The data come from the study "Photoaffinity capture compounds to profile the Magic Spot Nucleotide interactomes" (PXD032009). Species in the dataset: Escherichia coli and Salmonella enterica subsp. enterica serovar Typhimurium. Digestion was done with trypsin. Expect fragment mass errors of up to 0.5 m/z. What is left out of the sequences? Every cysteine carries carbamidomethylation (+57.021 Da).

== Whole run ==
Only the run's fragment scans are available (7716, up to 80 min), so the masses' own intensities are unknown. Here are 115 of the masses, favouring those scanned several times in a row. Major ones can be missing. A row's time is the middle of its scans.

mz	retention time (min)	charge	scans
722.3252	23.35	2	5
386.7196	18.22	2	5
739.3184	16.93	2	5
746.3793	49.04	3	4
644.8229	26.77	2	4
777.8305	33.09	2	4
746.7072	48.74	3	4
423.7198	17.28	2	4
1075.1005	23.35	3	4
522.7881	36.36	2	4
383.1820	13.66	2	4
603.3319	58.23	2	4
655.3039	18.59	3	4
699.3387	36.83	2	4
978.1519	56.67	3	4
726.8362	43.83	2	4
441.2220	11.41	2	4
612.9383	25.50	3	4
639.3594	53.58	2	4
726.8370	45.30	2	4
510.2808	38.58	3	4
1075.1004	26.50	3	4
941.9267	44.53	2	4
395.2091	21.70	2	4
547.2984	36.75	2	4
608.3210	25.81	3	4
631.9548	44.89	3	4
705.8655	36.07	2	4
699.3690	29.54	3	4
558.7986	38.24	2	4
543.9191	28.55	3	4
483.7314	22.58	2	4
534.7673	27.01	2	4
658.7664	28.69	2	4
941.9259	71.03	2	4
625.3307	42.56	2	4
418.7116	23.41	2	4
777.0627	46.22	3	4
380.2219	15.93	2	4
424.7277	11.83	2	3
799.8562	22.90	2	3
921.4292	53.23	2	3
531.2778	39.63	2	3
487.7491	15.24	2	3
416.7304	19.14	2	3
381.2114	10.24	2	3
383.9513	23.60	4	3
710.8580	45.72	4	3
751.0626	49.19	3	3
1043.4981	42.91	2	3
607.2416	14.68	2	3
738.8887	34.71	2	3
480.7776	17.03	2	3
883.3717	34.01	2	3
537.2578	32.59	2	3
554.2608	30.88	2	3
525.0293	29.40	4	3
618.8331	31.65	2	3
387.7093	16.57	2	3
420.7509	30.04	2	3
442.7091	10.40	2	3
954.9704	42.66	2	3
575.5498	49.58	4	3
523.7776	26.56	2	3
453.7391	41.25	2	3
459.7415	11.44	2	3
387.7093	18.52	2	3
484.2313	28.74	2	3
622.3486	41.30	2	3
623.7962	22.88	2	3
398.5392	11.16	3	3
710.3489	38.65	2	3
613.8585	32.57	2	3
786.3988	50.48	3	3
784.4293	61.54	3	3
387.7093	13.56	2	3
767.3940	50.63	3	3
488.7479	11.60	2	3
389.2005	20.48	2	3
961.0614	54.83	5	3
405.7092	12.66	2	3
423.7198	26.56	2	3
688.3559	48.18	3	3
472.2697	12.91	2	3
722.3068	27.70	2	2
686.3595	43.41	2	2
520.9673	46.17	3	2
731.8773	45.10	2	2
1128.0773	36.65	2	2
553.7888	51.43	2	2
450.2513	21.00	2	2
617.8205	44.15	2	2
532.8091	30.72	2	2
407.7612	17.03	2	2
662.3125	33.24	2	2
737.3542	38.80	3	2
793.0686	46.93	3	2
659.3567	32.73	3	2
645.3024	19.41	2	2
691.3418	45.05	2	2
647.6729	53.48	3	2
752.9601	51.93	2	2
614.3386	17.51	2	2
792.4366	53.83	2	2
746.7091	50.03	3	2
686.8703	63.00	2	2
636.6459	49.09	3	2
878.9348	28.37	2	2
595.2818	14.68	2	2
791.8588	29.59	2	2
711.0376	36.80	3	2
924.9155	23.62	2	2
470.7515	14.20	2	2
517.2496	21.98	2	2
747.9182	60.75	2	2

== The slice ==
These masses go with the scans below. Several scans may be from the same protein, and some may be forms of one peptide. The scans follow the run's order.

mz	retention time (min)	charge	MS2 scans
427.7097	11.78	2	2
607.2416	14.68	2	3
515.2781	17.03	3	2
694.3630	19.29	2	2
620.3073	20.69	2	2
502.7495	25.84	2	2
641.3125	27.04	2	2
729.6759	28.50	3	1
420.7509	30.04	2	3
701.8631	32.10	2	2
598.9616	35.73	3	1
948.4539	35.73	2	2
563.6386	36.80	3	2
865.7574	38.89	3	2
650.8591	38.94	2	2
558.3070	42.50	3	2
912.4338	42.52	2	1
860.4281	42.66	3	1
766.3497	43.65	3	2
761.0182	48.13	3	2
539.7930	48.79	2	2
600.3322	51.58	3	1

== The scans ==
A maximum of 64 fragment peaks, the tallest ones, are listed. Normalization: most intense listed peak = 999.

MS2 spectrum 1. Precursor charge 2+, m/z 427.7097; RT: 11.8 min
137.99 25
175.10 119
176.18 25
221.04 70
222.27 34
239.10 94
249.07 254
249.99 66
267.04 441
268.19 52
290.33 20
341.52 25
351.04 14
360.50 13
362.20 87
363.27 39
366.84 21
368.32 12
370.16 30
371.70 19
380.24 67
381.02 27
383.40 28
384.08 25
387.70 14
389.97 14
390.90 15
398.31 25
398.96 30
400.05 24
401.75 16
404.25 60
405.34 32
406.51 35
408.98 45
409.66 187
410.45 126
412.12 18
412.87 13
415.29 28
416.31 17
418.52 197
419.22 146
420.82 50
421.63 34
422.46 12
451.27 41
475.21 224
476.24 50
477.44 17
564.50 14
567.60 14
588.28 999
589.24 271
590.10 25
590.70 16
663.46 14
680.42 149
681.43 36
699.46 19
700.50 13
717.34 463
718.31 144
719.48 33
Shortlist:
1. HELANDR	confident
From: Inner membrane protein YqjE (yqjE, P64586, Escherichia coli)
Peak labels: 175.10 (y1), 239.10 (a2), 249.07 (b2-H2O), 267.04 (b2), 290.33 (y2), 362.20 (b3-H2O), 380.24 (b3), 404.25 (y3), 418.52 (precursor-H2O++), 451.27 (b4), 475.21 (y4), 476.24 (y4 isotope), 588.28 (y5), 589.24 (y5 isotope), 680.42 (b6), 681.43 (b6 isotope), 717.34 (y6), 718.31 (y6 isotope)

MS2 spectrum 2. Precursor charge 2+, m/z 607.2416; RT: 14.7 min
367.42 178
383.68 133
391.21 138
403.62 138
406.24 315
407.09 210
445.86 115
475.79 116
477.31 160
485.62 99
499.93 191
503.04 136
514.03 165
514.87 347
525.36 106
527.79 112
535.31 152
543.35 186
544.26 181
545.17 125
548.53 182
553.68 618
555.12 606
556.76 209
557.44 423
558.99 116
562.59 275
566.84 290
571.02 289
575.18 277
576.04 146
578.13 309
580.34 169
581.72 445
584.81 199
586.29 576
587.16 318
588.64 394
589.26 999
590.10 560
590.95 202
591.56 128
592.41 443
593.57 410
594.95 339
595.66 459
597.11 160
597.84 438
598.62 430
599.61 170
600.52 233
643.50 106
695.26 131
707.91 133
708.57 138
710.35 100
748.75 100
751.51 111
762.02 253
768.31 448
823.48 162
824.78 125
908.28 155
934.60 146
Shortlist:
1. VSGM[Oxidation]DCAACAR	fairly confident
From: Zinc/cadmium/lead-transporting P-type ATPase (zntA, P37617, Escherichia coli)
Peak labels: 391.21 (b4), 406.24 (y3), 477.31 (y4), 823.48 (y7)

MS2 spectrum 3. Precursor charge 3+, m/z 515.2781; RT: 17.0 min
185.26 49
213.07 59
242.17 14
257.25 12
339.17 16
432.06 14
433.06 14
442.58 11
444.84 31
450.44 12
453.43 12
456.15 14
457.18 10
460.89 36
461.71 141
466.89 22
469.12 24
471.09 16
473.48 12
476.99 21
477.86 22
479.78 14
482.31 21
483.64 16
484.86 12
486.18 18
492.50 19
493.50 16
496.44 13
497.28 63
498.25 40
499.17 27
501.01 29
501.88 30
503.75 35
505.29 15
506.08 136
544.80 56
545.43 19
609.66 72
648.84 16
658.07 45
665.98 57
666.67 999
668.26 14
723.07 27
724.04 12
Shortlist:
1. VINESTNQNAAVKR	confident
From: Protein translocase subunit SecF (secF, P0AG95, Escherichia coli)
Peak labels: 213.07 (b2), 544.80 (y10++), 666.67 (y12++), 723.07 (y13++)

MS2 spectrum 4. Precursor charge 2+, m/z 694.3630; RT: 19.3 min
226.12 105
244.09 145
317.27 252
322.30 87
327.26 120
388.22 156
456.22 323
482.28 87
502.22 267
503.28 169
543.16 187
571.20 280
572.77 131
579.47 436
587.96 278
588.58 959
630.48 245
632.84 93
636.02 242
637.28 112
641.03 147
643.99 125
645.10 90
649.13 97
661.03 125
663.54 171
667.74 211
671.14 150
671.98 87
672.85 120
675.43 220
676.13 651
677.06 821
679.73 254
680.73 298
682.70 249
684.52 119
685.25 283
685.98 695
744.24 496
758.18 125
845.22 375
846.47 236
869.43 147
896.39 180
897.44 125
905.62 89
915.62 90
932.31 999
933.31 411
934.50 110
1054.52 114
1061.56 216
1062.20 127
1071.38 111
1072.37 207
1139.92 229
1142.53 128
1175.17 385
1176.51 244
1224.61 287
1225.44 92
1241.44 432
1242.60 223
Shortlist:
1. VINESTNQNAAVK	confident
From: Protein translocase subunit SecF (secF, P0AG95, Escherichia coli)
Peak labels: 317.27 (y3), 327.26 (b3), 388.22 (y4), 456.22 (b4), 502.22 (y5), 543.16 (b5), 588.58 (y11++), 643.99 (b6), 685.25 (precursor-H2O++), 744.24 (y7), 758.18 (b7), 845.22 (y8), 932.31 (y9), 933.31 (y9 isotope), 1061.56 (y10), 1071.38 (b10), 1142.53 (b11), 1175.17 (y11), 1241.44 (b12), 1242.60 (b12 isotope)

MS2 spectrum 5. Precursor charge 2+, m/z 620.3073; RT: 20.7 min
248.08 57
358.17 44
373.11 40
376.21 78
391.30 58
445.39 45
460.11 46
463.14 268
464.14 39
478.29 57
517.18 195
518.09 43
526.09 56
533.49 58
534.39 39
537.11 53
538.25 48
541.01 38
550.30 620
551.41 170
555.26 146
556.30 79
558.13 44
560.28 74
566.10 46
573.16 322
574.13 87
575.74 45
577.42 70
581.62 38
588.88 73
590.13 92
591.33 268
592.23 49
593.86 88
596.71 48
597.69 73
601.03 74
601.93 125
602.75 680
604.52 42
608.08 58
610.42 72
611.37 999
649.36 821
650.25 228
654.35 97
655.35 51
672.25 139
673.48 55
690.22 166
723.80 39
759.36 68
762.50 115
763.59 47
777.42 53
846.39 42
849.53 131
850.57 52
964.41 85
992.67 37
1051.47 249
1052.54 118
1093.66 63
Shortlist:
1. STSDSIVSSQTK	confident
From: Threonine/serine transporter TdcC (tdcC, P0AAD9, Escherichia coli)
Peak labels: 358.17 (y3-H2O), 373.11 (b4-H2O), 376.21 (y3), 391.30 (b4), 460.11 (b5-H2O), 463.14 (y4), 464.14 (y4 isotope), 478.29 (b5), 550.30 (y5), 551.41 (y5 isotope), 573.16 (b6-H2O), 574.13 (b6-H2O isotope), 591.33 (b6), 592.23 (b6 isotope), 611.37 (precursor-H2O++), 649.36 (y6), 650.25 (y6 isotope), 672.25 (b7-H2O), 690.22 (b7), 759.36 (b8-H2O), 762.50 (y7), 763.59 (y7 isotope), 777.42 (b8), 846.39 (b9-H2O), 849.53 (y8), 850.57 (y8 isotope), 964.41 (y9), 1051.47 (y10), 1052.54 (y10 isotope), 1093.66 (b11)

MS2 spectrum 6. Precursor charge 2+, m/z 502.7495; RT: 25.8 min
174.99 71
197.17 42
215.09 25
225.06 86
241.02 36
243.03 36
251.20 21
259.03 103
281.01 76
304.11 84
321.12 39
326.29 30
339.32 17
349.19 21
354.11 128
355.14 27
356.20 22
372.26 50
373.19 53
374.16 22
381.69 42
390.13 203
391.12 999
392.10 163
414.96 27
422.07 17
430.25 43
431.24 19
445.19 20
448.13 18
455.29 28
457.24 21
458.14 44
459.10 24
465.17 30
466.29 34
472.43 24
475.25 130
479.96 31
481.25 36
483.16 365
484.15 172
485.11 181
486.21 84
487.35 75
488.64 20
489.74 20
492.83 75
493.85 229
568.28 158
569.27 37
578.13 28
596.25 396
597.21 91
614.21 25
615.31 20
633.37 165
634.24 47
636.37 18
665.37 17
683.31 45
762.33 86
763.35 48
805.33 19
Shortlist:
1. EIEIESER	confident
From: Uncharacterized protein YbhJ (ybhJ, P75764, Escherichia coli)
Peak labels: 174.99 (y1), 215.09 (a2), 225.06 (b2-H2O), 243.03 (b2), 304.11 (y2), 354.11 (b3-H2O), 355.14 (b3-H2O isotope), 372.26 (b3), 391.12 (y3), 392.10 (y3 isotope), 485.11 (b4), 493.85 (precursor-H2O++), 596.25 (b5-H2O), 597.21 (b5-H2O isotope), 614.21 (b5), 633.37 (y5), 634.24 (y5 isotope), 683.31 (b6-H2O), 762.33 (y6), 763.35 (y6 isotope)

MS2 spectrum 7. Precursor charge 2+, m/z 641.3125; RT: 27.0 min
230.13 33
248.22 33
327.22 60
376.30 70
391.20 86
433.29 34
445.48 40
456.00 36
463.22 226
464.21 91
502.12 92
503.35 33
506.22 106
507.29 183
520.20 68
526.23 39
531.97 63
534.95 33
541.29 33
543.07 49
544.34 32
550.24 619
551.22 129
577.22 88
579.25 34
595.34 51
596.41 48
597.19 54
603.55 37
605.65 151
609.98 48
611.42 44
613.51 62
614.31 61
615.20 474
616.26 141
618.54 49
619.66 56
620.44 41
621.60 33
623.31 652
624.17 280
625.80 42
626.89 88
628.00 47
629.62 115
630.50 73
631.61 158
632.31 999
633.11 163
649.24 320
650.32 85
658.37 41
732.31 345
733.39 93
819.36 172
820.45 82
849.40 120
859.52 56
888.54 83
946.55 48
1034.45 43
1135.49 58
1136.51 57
Compared with scan 5, the neutral mass is about 42.01 Da heavier. Shared peaks include scan 5's y3, y4, y5, y6 and y8. Moved by the same mass: that scan's b5 to 520.20, b7 to 732.31, b8 to 819.36.
Shortlist:
1. [Acetyl]-STSDSIVSSQTK	confident
From: Threonine/serine transporter TdcC (tdcC, P0AAD9, Escherichia coli)
Peak labels: 230.13 (y2-H2O), 248.22 (y2), 376.30 (y3), 463.22 (y4), 464.21 (y4 isotope), 502.12 (b5-H2O), 520.20 (b5), 526.23 (y10++), 550.24 (y5), 551.22 (y5 isotope), 577.22 (y11++), 615.20 (b6-H2O), 616.26 (b6-H2O isotope), 632.31 (precursor-H2O++), 649.24 (y6), 650.32 (y6 isotope), 732.31 (b7), 733.39 (b7 isotope), 819.36 (b8), 820.45 (b8 isotope), 849.40 (y8)

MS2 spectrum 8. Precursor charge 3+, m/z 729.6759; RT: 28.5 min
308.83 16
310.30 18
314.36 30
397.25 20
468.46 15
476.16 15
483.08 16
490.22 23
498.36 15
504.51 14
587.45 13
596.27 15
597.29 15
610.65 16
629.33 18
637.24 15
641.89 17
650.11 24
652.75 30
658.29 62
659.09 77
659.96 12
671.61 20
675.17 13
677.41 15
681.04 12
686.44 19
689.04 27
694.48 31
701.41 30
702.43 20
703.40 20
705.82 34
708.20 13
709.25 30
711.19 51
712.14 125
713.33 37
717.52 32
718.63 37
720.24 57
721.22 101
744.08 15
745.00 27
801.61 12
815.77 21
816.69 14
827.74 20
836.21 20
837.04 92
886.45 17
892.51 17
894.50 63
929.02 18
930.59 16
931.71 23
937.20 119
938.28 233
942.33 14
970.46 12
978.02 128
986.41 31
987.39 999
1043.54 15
Shortlist:
1. TIVSDGKPQ[Deamidated]TDNDTGM[Oxidation]ISYK	tentative
2. TIVSDGKPQTDN[Deamidated]DTGM[Oxidation]ISYK	doubtful
From: Uncharacterized lipoprotein YgdI (ygdI, P65292, Escherichia coli), if the peptide is right
Peak labels for the leading candidate: 314.36 (b3), 397.25 (y3), 701.41 (b7), 937.20 (y17++), 978.02 (y18-H2O++), 987.39 (y18++)

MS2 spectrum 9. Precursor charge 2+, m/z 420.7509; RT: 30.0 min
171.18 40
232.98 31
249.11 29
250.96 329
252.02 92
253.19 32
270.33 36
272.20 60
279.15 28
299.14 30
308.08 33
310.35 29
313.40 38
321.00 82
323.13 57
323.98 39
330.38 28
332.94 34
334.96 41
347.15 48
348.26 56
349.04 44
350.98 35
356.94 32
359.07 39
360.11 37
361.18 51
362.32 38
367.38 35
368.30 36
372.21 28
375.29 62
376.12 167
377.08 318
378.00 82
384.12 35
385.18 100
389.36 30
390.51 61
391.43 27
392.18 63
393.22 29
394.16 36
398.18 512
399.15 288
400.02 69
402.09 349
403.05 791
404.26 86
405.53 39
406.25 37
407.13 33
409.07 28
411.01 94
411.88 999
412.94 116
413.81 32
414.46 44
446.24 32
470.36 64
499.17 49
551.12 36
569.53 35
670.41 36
Shortlist:
1. [Acetyl]-GATILAPR	fairly confident
From: Protein RhsA (NCTC6754_08198, A0A3S4KEN5, Salmonella enterica)
Peak labels: 171.18 (b2), 385.18 (b4), 411.88 (precursor-H2O++), 670.41 (y6)

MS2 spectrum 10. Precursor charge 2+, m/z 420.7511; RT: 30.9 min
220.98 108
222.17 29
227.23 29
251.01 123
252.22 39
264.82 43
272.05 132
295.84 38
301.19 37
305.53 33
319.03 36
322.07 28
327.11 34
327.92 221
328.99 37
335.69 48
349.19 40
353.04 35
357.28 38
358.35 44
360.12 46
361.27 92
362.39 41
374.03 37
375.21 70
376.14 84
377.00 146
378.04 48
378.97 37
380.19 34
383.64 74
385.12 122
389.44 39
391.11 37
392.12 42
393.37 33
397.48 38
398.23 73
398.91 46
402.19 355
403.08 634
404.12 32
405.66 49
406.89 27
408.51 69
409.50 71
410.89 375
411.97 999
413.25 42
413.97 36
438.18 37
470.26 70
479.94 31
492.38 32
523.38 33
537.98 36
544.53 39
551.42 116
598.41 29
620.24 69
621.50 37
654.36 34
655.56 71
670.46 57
Shortlist:
1. [Acetyl]-GATILAPR	leaning
From: Protein RhsA (NCTC6754_08198, A0A3S4KEN5, Salmonella enterica), if the peptide is right
Peak labels: 272.05 (b3 or y2), 385.12 (b4), 411.97 (precursor-H2O++), 551.42 (b6-H2O or y5-H2O), 670.46 (y6)

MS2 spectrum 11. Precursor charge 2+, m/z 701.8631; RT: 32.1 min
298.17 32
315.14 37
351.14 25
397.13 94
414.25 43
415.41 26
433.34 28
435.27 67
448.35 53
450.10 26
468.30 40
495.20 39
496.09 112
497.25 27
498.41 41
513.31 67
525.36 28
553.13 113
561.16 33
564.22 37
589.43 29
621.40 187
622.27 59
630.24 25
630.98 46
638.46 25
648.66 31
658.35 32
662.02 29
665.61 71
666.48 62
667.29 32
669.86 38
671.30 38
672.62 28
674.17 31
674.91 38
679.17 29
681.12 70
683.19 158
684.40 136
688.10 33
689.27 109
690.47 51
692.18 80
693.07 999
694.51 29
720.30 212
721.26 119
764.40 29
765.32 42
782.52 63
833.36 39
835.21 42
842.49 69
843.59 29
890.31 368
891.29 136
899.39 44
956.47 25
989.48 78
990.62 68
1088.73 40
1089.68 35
Shortlist:
1. QGEVVGIVGESGSGK	confident
From: Dipeptide transport ATP-binding protein DppD (dppD, P0AAG1, Escherichia coli)
Peak labels: 298.17 (b3-NH3), 315.14 (b3), 397.13 (b4-NH3), 414.25 (b4), 435.27 (y5), 496.09 (b5-NH3), 497.25 (b5-NH3 isotope), 513.31 (b5), 553.13 (b6-NH3), 564.22 (y6), 621.40 (y7), 622.27 (y7 isotope), 683.19 (b7), 693.07 (precursor-H2O++), 720.30 (y8), 721.26 (y8 isotope), 764.40 (b8-H2O), 765.32 (b8-NH3), 782.52 (b8), 833.36 (y9), 890.31 (y10), 891.29 (y10 isotope), 989.48 (y11), 1088.73 (y12)

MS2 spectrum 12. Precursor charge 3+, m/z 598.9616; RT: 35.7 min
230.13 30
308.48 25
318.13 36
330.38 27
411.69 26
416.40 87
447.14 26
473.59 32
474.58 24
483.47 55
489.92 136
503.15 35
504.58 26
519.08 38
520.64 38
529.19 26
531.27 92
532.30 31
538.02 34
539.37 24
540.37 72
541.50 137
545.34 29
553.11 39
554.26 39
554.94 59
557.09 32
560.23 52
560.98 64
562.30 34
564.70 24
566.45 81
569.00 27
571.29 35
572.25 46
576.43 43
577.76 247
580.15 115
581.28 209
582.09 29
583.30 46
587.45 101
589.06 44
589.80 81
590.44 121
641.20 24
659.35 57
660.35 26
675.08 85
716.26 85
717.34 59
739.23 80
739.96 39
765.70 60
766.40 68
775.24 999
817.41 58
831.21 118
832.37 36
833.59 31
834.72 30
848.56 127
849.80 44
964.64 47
Shortlist:
1. VM[Oxidation]AEKLEFN[Deamidated]GQDLQR	fairly confident
From: Dipeptide transport ATP-binding protein DppD (dppD, P0AAG1, Escherichia coli)
Peak labels: 318.13 (b3), 416.40 (y3 or y7++), 447.14 (b4), 489.92 (y8++), 531.27 (y4), 532.30 (y4 isotope), 540.37 (b9++), 554.26 (y9++), 659.35 (y5), 660.35 (y5 isotope), 675.08 (y11++), 716.26 (y6), 739.23 (y12++), 775.24 (y13++), 817.41 (b7), 831.21 (y7), 832.37 (y7 isotope), 848.56 (y14++)

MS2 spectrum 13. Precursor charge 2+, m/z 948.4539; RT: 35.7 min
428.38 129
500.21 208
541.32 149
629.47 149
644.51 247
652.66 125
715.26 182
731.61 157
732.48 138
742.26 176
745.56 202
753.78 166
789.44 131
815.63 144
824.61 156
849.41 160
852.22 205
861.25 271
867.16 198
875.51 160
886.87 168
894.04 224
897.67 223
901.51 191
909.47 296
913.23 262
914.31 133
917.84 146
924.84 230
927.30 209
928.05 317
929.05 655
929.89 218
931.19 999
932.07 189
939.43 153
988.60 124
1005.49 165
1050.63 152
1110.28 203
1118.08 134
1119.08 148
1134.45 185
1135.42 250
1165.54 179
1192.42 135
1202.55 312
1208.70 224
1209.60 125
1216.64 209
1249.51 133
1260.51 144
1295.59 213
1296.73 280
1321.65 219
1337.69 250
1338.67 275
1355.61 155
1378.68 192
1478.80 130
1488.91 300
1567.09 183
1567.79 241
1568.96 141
Shortlist:
1. TENTIETGVGYSTDVGPR	confident
From: Translocation and assembly module subunit TamA (tamA, P0ADE5, Escherichia coli)
Peak labels: 428.38 (y4), 541.32 (b5-H2O), 644.51 (y6), 789.44 (b7), 939.43 (precursor-H2O++), 1050.63 (y10), 1165.54 (b11), 1208.70 (y12), 1209.60 (y12 isotope), 1337.69 (y13), 1567.79 (b15), 1568.96 (b15 isotope)

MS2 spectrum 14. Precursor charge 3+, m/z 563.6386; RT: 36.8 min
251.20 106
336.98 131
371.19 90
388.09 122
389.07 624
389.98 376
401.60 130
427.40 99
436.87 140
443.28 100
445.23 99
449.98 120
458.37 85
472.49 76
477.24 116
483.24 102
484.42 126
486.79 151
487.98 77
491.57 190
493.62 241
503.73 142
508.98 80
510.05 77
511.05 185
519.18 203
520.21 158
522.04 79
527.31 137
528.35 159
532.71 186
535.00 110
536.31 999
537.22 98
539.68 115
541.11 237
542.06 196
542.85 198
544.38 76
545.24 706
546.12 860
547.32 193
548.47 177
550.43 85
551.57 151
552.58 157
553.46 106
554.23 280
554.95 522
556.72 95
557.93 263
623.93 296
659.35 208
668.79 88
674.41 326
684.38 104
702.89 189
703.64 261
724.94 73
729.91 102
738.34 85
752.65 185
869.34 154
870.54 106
Shortlist:
1. QGVSALM[Oxidation]ALKPETATR	fairly confident
2. QGVSALM[Oxidation]ALKEPTATR	doubtful
From: Zinc/cadmium/lead-transporting P-type ATPase (zntA, P37617, Escherichia coli)
Peak labels for the leading candidate: 388.09 (b8++), 443.28 (b5), 458.37 (y8++), 557.93 (precursor-H2O+++), 623.93 (y11++), 659.35 (y12++), 674.41 (y6), 702.89 (y13++), 752.65 (y14++)

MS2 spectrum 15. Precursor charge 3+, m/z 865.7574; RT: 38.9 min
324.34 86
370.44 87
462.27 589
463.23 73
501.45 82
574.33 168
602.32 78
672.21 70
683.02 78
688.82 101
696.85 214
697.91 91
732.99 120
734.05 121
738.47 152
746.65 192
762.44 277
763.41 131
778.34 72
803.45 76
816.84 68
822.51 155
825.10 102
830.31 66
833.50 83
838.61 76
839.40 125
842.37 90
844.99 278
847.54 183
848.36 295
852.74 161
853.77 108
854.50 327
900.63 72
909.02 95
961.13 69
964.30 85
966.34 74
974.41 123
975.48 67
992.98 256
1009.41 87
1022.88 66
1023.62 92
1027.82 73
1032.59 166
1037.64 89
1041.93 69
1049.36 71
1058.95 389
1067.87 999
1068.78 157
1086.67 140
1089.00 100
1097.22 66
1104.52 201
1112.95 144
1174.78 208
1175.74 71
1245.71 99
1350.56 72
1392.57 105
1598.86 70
Shortlist:
1. AVTELNQHAPLAM[Oxidation]VGDGINDAPAM[Oxidation]K	fairly confident
From: Zinc/cadmium/lead-transporting P-type ATPase (zntA, P37617, Escherichia coli)
Peak labels: 462.27 (y4), 463.23 (y4 isotope), 602.32 (y12++), 696.85 (b13++), 738.47 (b7-H2O), 746.65 (b14++), 762.44 (y7), 763.41 (y7 isotope), 816.84 (y16++), 842.37 (y24+++), 974.41 (b19++), 1041.93 (y20++), 1058.95 (b21-H2O++ or b21-NH3++), 1067.87 (b21++), 1086.67 (y11-H2O), 1104.52 (y11), 1174.78 (b11), 1175.74 (b11 isotope), 1245.71 (b12), 1350.56 (y13), 1392.57 (b13)

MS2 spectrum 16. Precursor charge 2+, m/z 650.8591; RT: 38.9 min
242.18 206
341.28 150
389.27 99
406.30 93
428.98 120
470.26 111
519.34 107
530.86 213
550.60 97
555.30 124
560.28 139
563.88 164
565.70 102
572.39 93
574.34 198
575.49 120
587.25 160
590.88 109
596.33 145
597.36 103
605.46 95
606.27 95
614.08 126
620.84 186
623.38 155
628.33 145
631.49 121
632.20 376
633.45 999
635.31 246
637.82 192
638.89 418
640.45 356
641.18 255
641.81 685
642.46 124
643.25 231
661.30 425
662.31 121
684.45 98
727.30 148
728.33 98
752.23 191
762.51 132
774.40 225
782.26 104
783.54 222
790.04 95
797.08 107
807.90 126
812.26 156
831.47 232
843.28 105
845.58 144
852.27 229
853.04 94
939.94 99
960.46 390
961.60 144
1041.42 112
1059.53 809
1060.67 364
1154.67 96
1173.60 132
Shortlist:
1. LQVEGLSGQLEK	confident
From: Translocation and assembly module subunit TamA (tamA, P0ADE5, Escherichia coli)
Peak labels: 242.18 (b2), 341.28 (b3), 389.27 (y3), 470.26 (b4), 574.34 (y5), 623.38 (b6-NH3), 640.45 (b6), 641.81 (precursor-H2O++), 661.30 (y6), 662.31 (y6 isotope), 727.30 (b7), 774.40 (y7), 831.47 (y8), 960.46 (y9), 961.60 (y9 isotope), 1059.53 (y10), 1060.67 (y10 isotope), 1154.67 (b11)

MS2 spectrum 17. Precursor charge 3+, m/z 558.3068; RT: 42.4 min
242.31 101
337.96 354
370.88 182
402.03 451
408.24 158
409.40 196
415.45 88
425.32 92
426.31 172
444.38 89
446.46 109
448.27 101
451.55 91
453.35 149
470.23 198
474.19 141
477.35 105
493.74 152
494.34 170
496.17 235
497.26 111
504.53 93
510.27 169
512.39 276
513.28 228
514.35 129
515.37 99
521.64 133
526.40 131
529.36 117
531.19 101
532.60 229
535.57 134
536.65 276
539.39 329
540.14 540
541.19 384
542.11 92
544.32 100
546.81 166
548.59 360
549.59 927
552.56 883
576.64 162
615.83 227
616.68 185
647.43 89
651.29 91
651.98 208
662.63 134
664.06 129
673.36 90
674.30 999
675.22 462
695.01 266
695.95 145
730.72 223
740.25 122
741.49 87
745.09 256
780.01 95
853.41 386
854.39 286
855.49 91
Relative to scan 14, this peptide measures about 16.00 Da lighter. The peaks in common include that scan's y6. Shifted by that mass, divided by the ion's charge: that scan's y11++ to 615.83, y12++ to 651.29, y13++ to 695.01.
Shortlist:
1. QGVSALMALKPETATR	confident
From: Zinc/cadmium/lead-transporting P-type ATPase (zntA, P37617, Escherichia coli)
Peak labels: 337.96 (y6++), 402.03 (y7++), 448.27 (y4), 493.74 (y9++), 548.59 (b11++), 552.56 (precursor-H2O+++), 615.83 (y11++), 651.29 (y12++), 664.06 (b13++), 674.30 (y6), 675.22 (y6 isotope), 695.01 (y13++)

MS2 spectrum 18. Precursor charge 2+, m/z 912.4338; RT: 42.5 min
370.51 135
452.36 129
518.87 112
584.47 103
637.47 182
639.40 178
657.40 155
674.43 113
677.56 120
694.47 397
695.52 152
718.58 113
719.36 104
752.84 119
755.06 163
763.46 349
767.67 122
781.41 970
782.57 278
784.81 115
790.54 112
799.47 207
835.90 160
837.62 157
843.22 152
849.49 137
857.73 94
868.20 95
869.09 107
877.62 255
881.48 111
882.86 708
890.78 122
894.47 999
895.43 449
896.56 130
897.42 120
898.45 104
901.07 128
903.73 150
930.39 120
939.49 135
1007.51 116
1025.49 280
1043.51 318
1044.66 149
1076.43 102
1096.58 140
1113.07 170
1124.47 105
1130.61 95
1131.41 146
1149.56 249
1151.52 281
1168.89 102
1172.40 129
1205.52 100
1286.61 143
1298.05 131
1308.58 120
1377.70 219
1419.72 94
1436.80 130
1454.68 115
Shortlist:
1. ELFKDFNSDVQYYR	doubtful
From: Site-specific DNA-methyltransferase (adenine-specific) (G0L85_11490, A0A707XLU3, Salmonella typhimurium), if the peptide is right
Peak labels: 763.46 (b6-NH3), 843.22 (y6), 894.47 (b7), 895.43 (b7 isotope), 903.73 (precursor-H2O++), 930.39 (y7), 1096.58 (b9)

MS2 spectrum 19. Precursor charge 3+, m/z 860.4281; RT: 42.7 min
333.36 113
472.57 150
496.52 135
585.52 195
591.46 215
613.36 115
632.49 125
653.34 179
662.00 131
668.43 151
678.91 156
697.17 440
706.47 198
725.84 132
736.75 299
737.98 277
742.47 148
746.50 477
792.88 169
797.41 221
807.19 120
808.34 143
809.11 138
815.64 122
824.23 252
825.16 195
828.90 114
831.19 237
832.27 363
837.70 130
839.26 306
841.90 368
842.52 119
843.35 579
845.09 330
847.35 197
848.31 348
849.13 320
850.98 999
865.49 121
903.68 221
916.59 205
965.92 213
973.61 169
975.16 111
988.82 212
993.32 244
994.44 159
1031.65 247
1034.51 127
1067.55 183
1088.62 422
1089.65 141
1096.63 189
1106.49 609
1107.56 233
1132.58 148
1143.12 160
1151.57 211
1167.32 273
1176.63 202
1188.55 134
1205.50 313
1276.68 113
Compared with scan 15, this peptide measures about 15.99 Da lighter. Shared peaks include that scan's b13++ and b21++. Shifted by that mass: that scan's y7 to 746.50, y11 to 1088.62.
Shortlist:
1. AVTELNQHAPLAM[Oxidation]VGDGINDAPAMK	fairly confident
From: Zinc/cadmium/lead-transporting P-type ATPase (zntA, P37617, Escherichia coli)
Peak labels: 632.49 (y6), 697.17 (b13++), 746.50 (y7), 832.27 (b16++), 842.52 (y8-NH3), 916.59 (y9), 1031.65 (y10), 1067.55 (b21++), 1088.62 (y11), 1089.65 (y11 isotope), 1151.57 (b23++), 1205.50 (y23++)

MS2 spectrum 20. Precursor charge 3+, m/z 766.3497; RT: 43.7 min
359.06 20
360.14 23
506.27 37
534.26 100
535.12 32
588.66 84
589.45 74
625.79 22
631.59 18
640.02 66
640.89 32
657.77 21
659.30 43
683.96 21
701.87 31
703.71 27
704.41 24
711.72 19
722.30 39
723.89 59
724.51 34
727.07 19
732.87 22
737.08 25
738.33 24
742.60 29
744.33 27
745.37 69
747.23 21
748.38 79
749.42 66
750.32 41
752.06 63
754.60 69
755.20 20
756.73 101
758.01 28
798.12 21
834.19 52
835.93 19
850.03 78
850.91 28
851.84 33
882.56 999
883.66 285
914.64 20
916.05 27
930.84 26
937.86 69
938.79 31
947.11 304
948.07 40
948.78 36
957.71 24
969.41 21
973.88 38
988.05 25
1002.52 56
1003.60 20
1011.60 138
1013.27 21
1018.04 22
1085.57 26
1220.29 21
Shortlist:
1. AGFEEPM[Oxidation]LQNFGSSHDIM[Oxidation]VR	fairly confident
From: Protein translocase subunit SecF (secF, P0AG95, Escherichia coli)
Peak labels: 534.26 (y4 or b5), 588.66 (y15+++), 640.02 (y11++), 756.73 (b14++), 882.56 (y15++ or b16++), 947.11 (y16++), 1011.60 (y17++)

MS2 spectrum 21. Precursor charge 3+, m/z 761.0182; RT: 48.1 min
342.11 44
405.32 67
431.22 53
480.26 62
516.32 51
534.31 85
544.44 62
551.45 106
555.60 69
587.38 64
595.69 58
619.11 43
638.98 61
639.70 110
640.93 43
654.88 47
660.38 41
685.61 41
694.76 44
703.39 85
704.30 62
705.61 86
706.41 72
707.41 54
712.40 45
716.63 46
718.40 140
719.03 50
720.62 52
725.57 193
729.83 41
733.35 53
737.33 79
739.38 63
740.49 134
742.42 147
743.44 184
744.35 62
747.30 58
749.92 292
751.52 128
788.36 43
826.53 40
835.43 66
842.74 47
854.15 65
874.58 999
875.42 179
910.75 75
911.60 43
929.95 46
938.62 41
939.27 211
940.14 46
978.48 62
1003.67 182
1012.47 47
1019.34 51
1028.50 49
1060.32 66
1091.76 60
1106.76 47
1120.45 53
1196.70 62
Shortlist:
1. AGFEEPMLQNFGSSHDIM[Oxidation]VR	leaning
2. AGFEEPM[Oxidation]LQNFGSSHDIMVR	doubtful
From: Protein translocase subunit SecF (secF, P0AG95, Escherichia coli)
Peak labels for the leading candidate: 405.32 (b4), 534.31 (y4 or b5), 639.70 (y11++), 718.40 (y18+++), 751.52 (y13-H2O++), 874.58 (y15++ or b16++), 939.27 (y16++), 1003.67 (y17++ or b9)

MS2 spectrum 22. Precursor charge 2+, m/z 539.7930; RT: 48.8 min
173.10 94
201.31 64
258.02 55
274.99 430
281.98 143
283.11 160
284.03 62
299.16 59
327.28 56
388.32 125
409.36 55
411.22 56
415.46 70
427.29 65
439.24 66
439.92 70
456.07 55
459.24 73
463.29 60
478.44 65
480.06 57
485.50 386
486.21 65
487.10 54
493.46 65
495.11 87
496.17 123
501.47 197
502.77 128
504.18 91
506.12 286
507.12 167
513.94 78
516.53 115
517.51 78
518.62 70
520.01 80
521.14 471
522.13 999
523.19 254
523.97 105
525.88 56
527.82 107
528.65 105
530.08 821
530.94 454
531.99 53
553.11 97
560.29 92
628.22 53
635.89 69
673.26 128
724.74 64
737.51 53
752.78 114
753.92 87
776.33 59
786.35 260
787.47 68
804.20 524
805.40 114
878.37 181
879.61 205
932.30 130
Shortlist:
1. SLDDFLIKQ	leaning
From: DNA-binding protein H-NS (hns, P0ACG0, Escherichia coli), if the peptide is right
Peak labels: 173.10 (a2), 258.02 (y2-NH3), 274.99 (y2), 388.32 (y3), 496.17 (y8++), 501.47 (y4), 673.26 (b6-H2O), 776.33 (a7), 786.35 (b7-H2O), 787.47 (b7-H2O isotope), 804.20 (b7), 878.37 (y7), 932.30 (b8)

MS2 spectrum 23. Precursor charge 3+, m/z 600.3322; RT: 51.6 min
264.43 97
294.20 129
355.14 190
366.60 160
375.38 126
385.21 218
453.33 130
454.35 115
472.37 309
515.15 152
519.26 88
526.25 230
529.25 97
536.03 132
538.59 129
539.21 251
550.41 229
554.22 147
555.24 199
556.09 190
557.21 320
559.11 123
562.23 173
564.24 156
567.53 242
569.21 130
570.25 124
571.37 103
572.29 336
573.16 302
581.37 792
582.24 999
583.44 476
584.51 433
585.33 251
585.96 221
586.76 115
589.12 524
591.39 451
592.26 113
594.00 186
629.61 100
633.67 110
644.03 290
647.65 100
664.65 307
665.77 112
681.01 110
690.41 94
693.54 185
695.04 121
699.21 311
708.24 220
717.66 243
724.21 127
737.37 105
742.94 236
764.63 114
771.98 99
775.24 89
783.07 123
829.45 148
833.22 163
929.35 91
Shortlist:
1. AYRDQPLGELALSIPR	confident
From: Iron-sulfur cluster repair protein YtfE (ytfE, Q8XCH9, Escherichia coli)
Peak labels: 385.21 (y3), 472.37 (y4), 572.29 (b10++), 647.65 (y12++), 664.65 (b12++), 764.63 (b14++), 783.07 (y14++)

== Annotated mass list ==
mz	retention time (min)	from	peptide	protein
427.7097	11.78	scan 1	HELANDR	yqjE
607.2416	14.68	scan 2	VSGM[Oxidation]DCAACAR	zntA
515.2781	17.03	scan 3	VINESTNQNAAVKR	secF
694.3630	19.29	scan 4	VINESTNQNAAVK	secF
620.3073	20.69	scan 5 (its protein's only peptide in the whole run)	STSDSIVSSQTK	tdcC (rests on one peptide)
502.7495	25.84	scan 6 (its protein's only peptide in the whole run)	EIEIESER	ybhJ (rests on one peptide)
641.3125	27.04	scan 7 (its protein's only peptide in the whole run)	[Acetyl]-STSDSIVSSQTK	tdcC (rests on one peptide)
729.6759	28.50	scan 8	TIVSDGKPQ[Deamidated]TDNDTGM[Oxidation]ISYK (only a guess)	ygdI, if the peptide is right
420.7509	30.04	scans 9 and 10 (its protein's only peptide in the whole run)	[Acetyl]-GATILAPR	Protein RhsA (A0A3S4KEN5) (rests on one peptide)
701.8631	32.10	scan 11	QGEVVGIVGESGSGK	dppD
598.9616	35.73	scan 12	VM[Oxidation]AEKLEFN[Deamidated]GQDLQR	dppD
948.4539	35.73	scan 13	TENTIETGVGYSTDVGPR	tamA
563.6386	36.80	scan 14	QGVSALM[Oxidation]ALKPETATR	zntA
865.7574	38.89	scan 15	AVTELNQHAPLAM[Oxidation]VGDGINDAPAM[Oxidation]K	zntA
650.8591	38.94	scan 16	LQVEGLSGQLEK	tamA
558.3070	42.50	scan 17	QGVSALMALKPETATR	zntA
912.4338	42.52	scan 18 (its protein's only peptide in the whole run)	ELFKDFNSDVQYYR (only a guess)	Site-specific DNA-methyltransferase (adenine-specific) (A0A707XLU3), if the peptide is right (rests on one peptide)
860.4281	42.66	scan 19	AVTELNQHAPLAM[Oxidation]VGDGINDAPAMK	zntA
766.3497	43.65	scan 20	AGFEEPM[Oxidation]LQNFGSSHDIM[Oxidation]VR	secF
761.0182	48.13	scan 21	AGFEEPMLQNFGSSHDIM[Oxidation]VR (site uncertain)	secF
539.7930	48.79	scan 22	SLDDFLIKQ (uncertain)	hns, if the peptide is right
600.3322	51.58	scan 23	AYRDQPLGELALSIPR	ytfE

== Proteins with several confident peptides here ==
- Scans 2, 14, 15, 17 and 19: 3 peptides of Zinc/cadmium/lead-transporting P-type ATPase (zntA, P37617, Escherichia coli). These scans cover residues 54-64, 226-241 and 613-637 of its 732 residues.
- Scans 3, 4, 20 and 21: 3 peptides of Protein translocase subunit SecF (secF, P0AG95, Escherichia coli). These scans cover residues 78-97 and 117-130 of its 323 residues.
- Scans 11 and 12: 2 peptides of Dipeptide transport ATP-binding protein DppD (dppD, P0AAG1, Escherichia coli). These scans cover residues 32-46 and 63-77 of its 327 residues.
- Scans 13 and 16: 2 peptides of Translocation and assembly module subunit TamA (tamA, P0ADE5, Escherichia coli). These scans cover residues 26-37 and 264-281 of its 577 residues.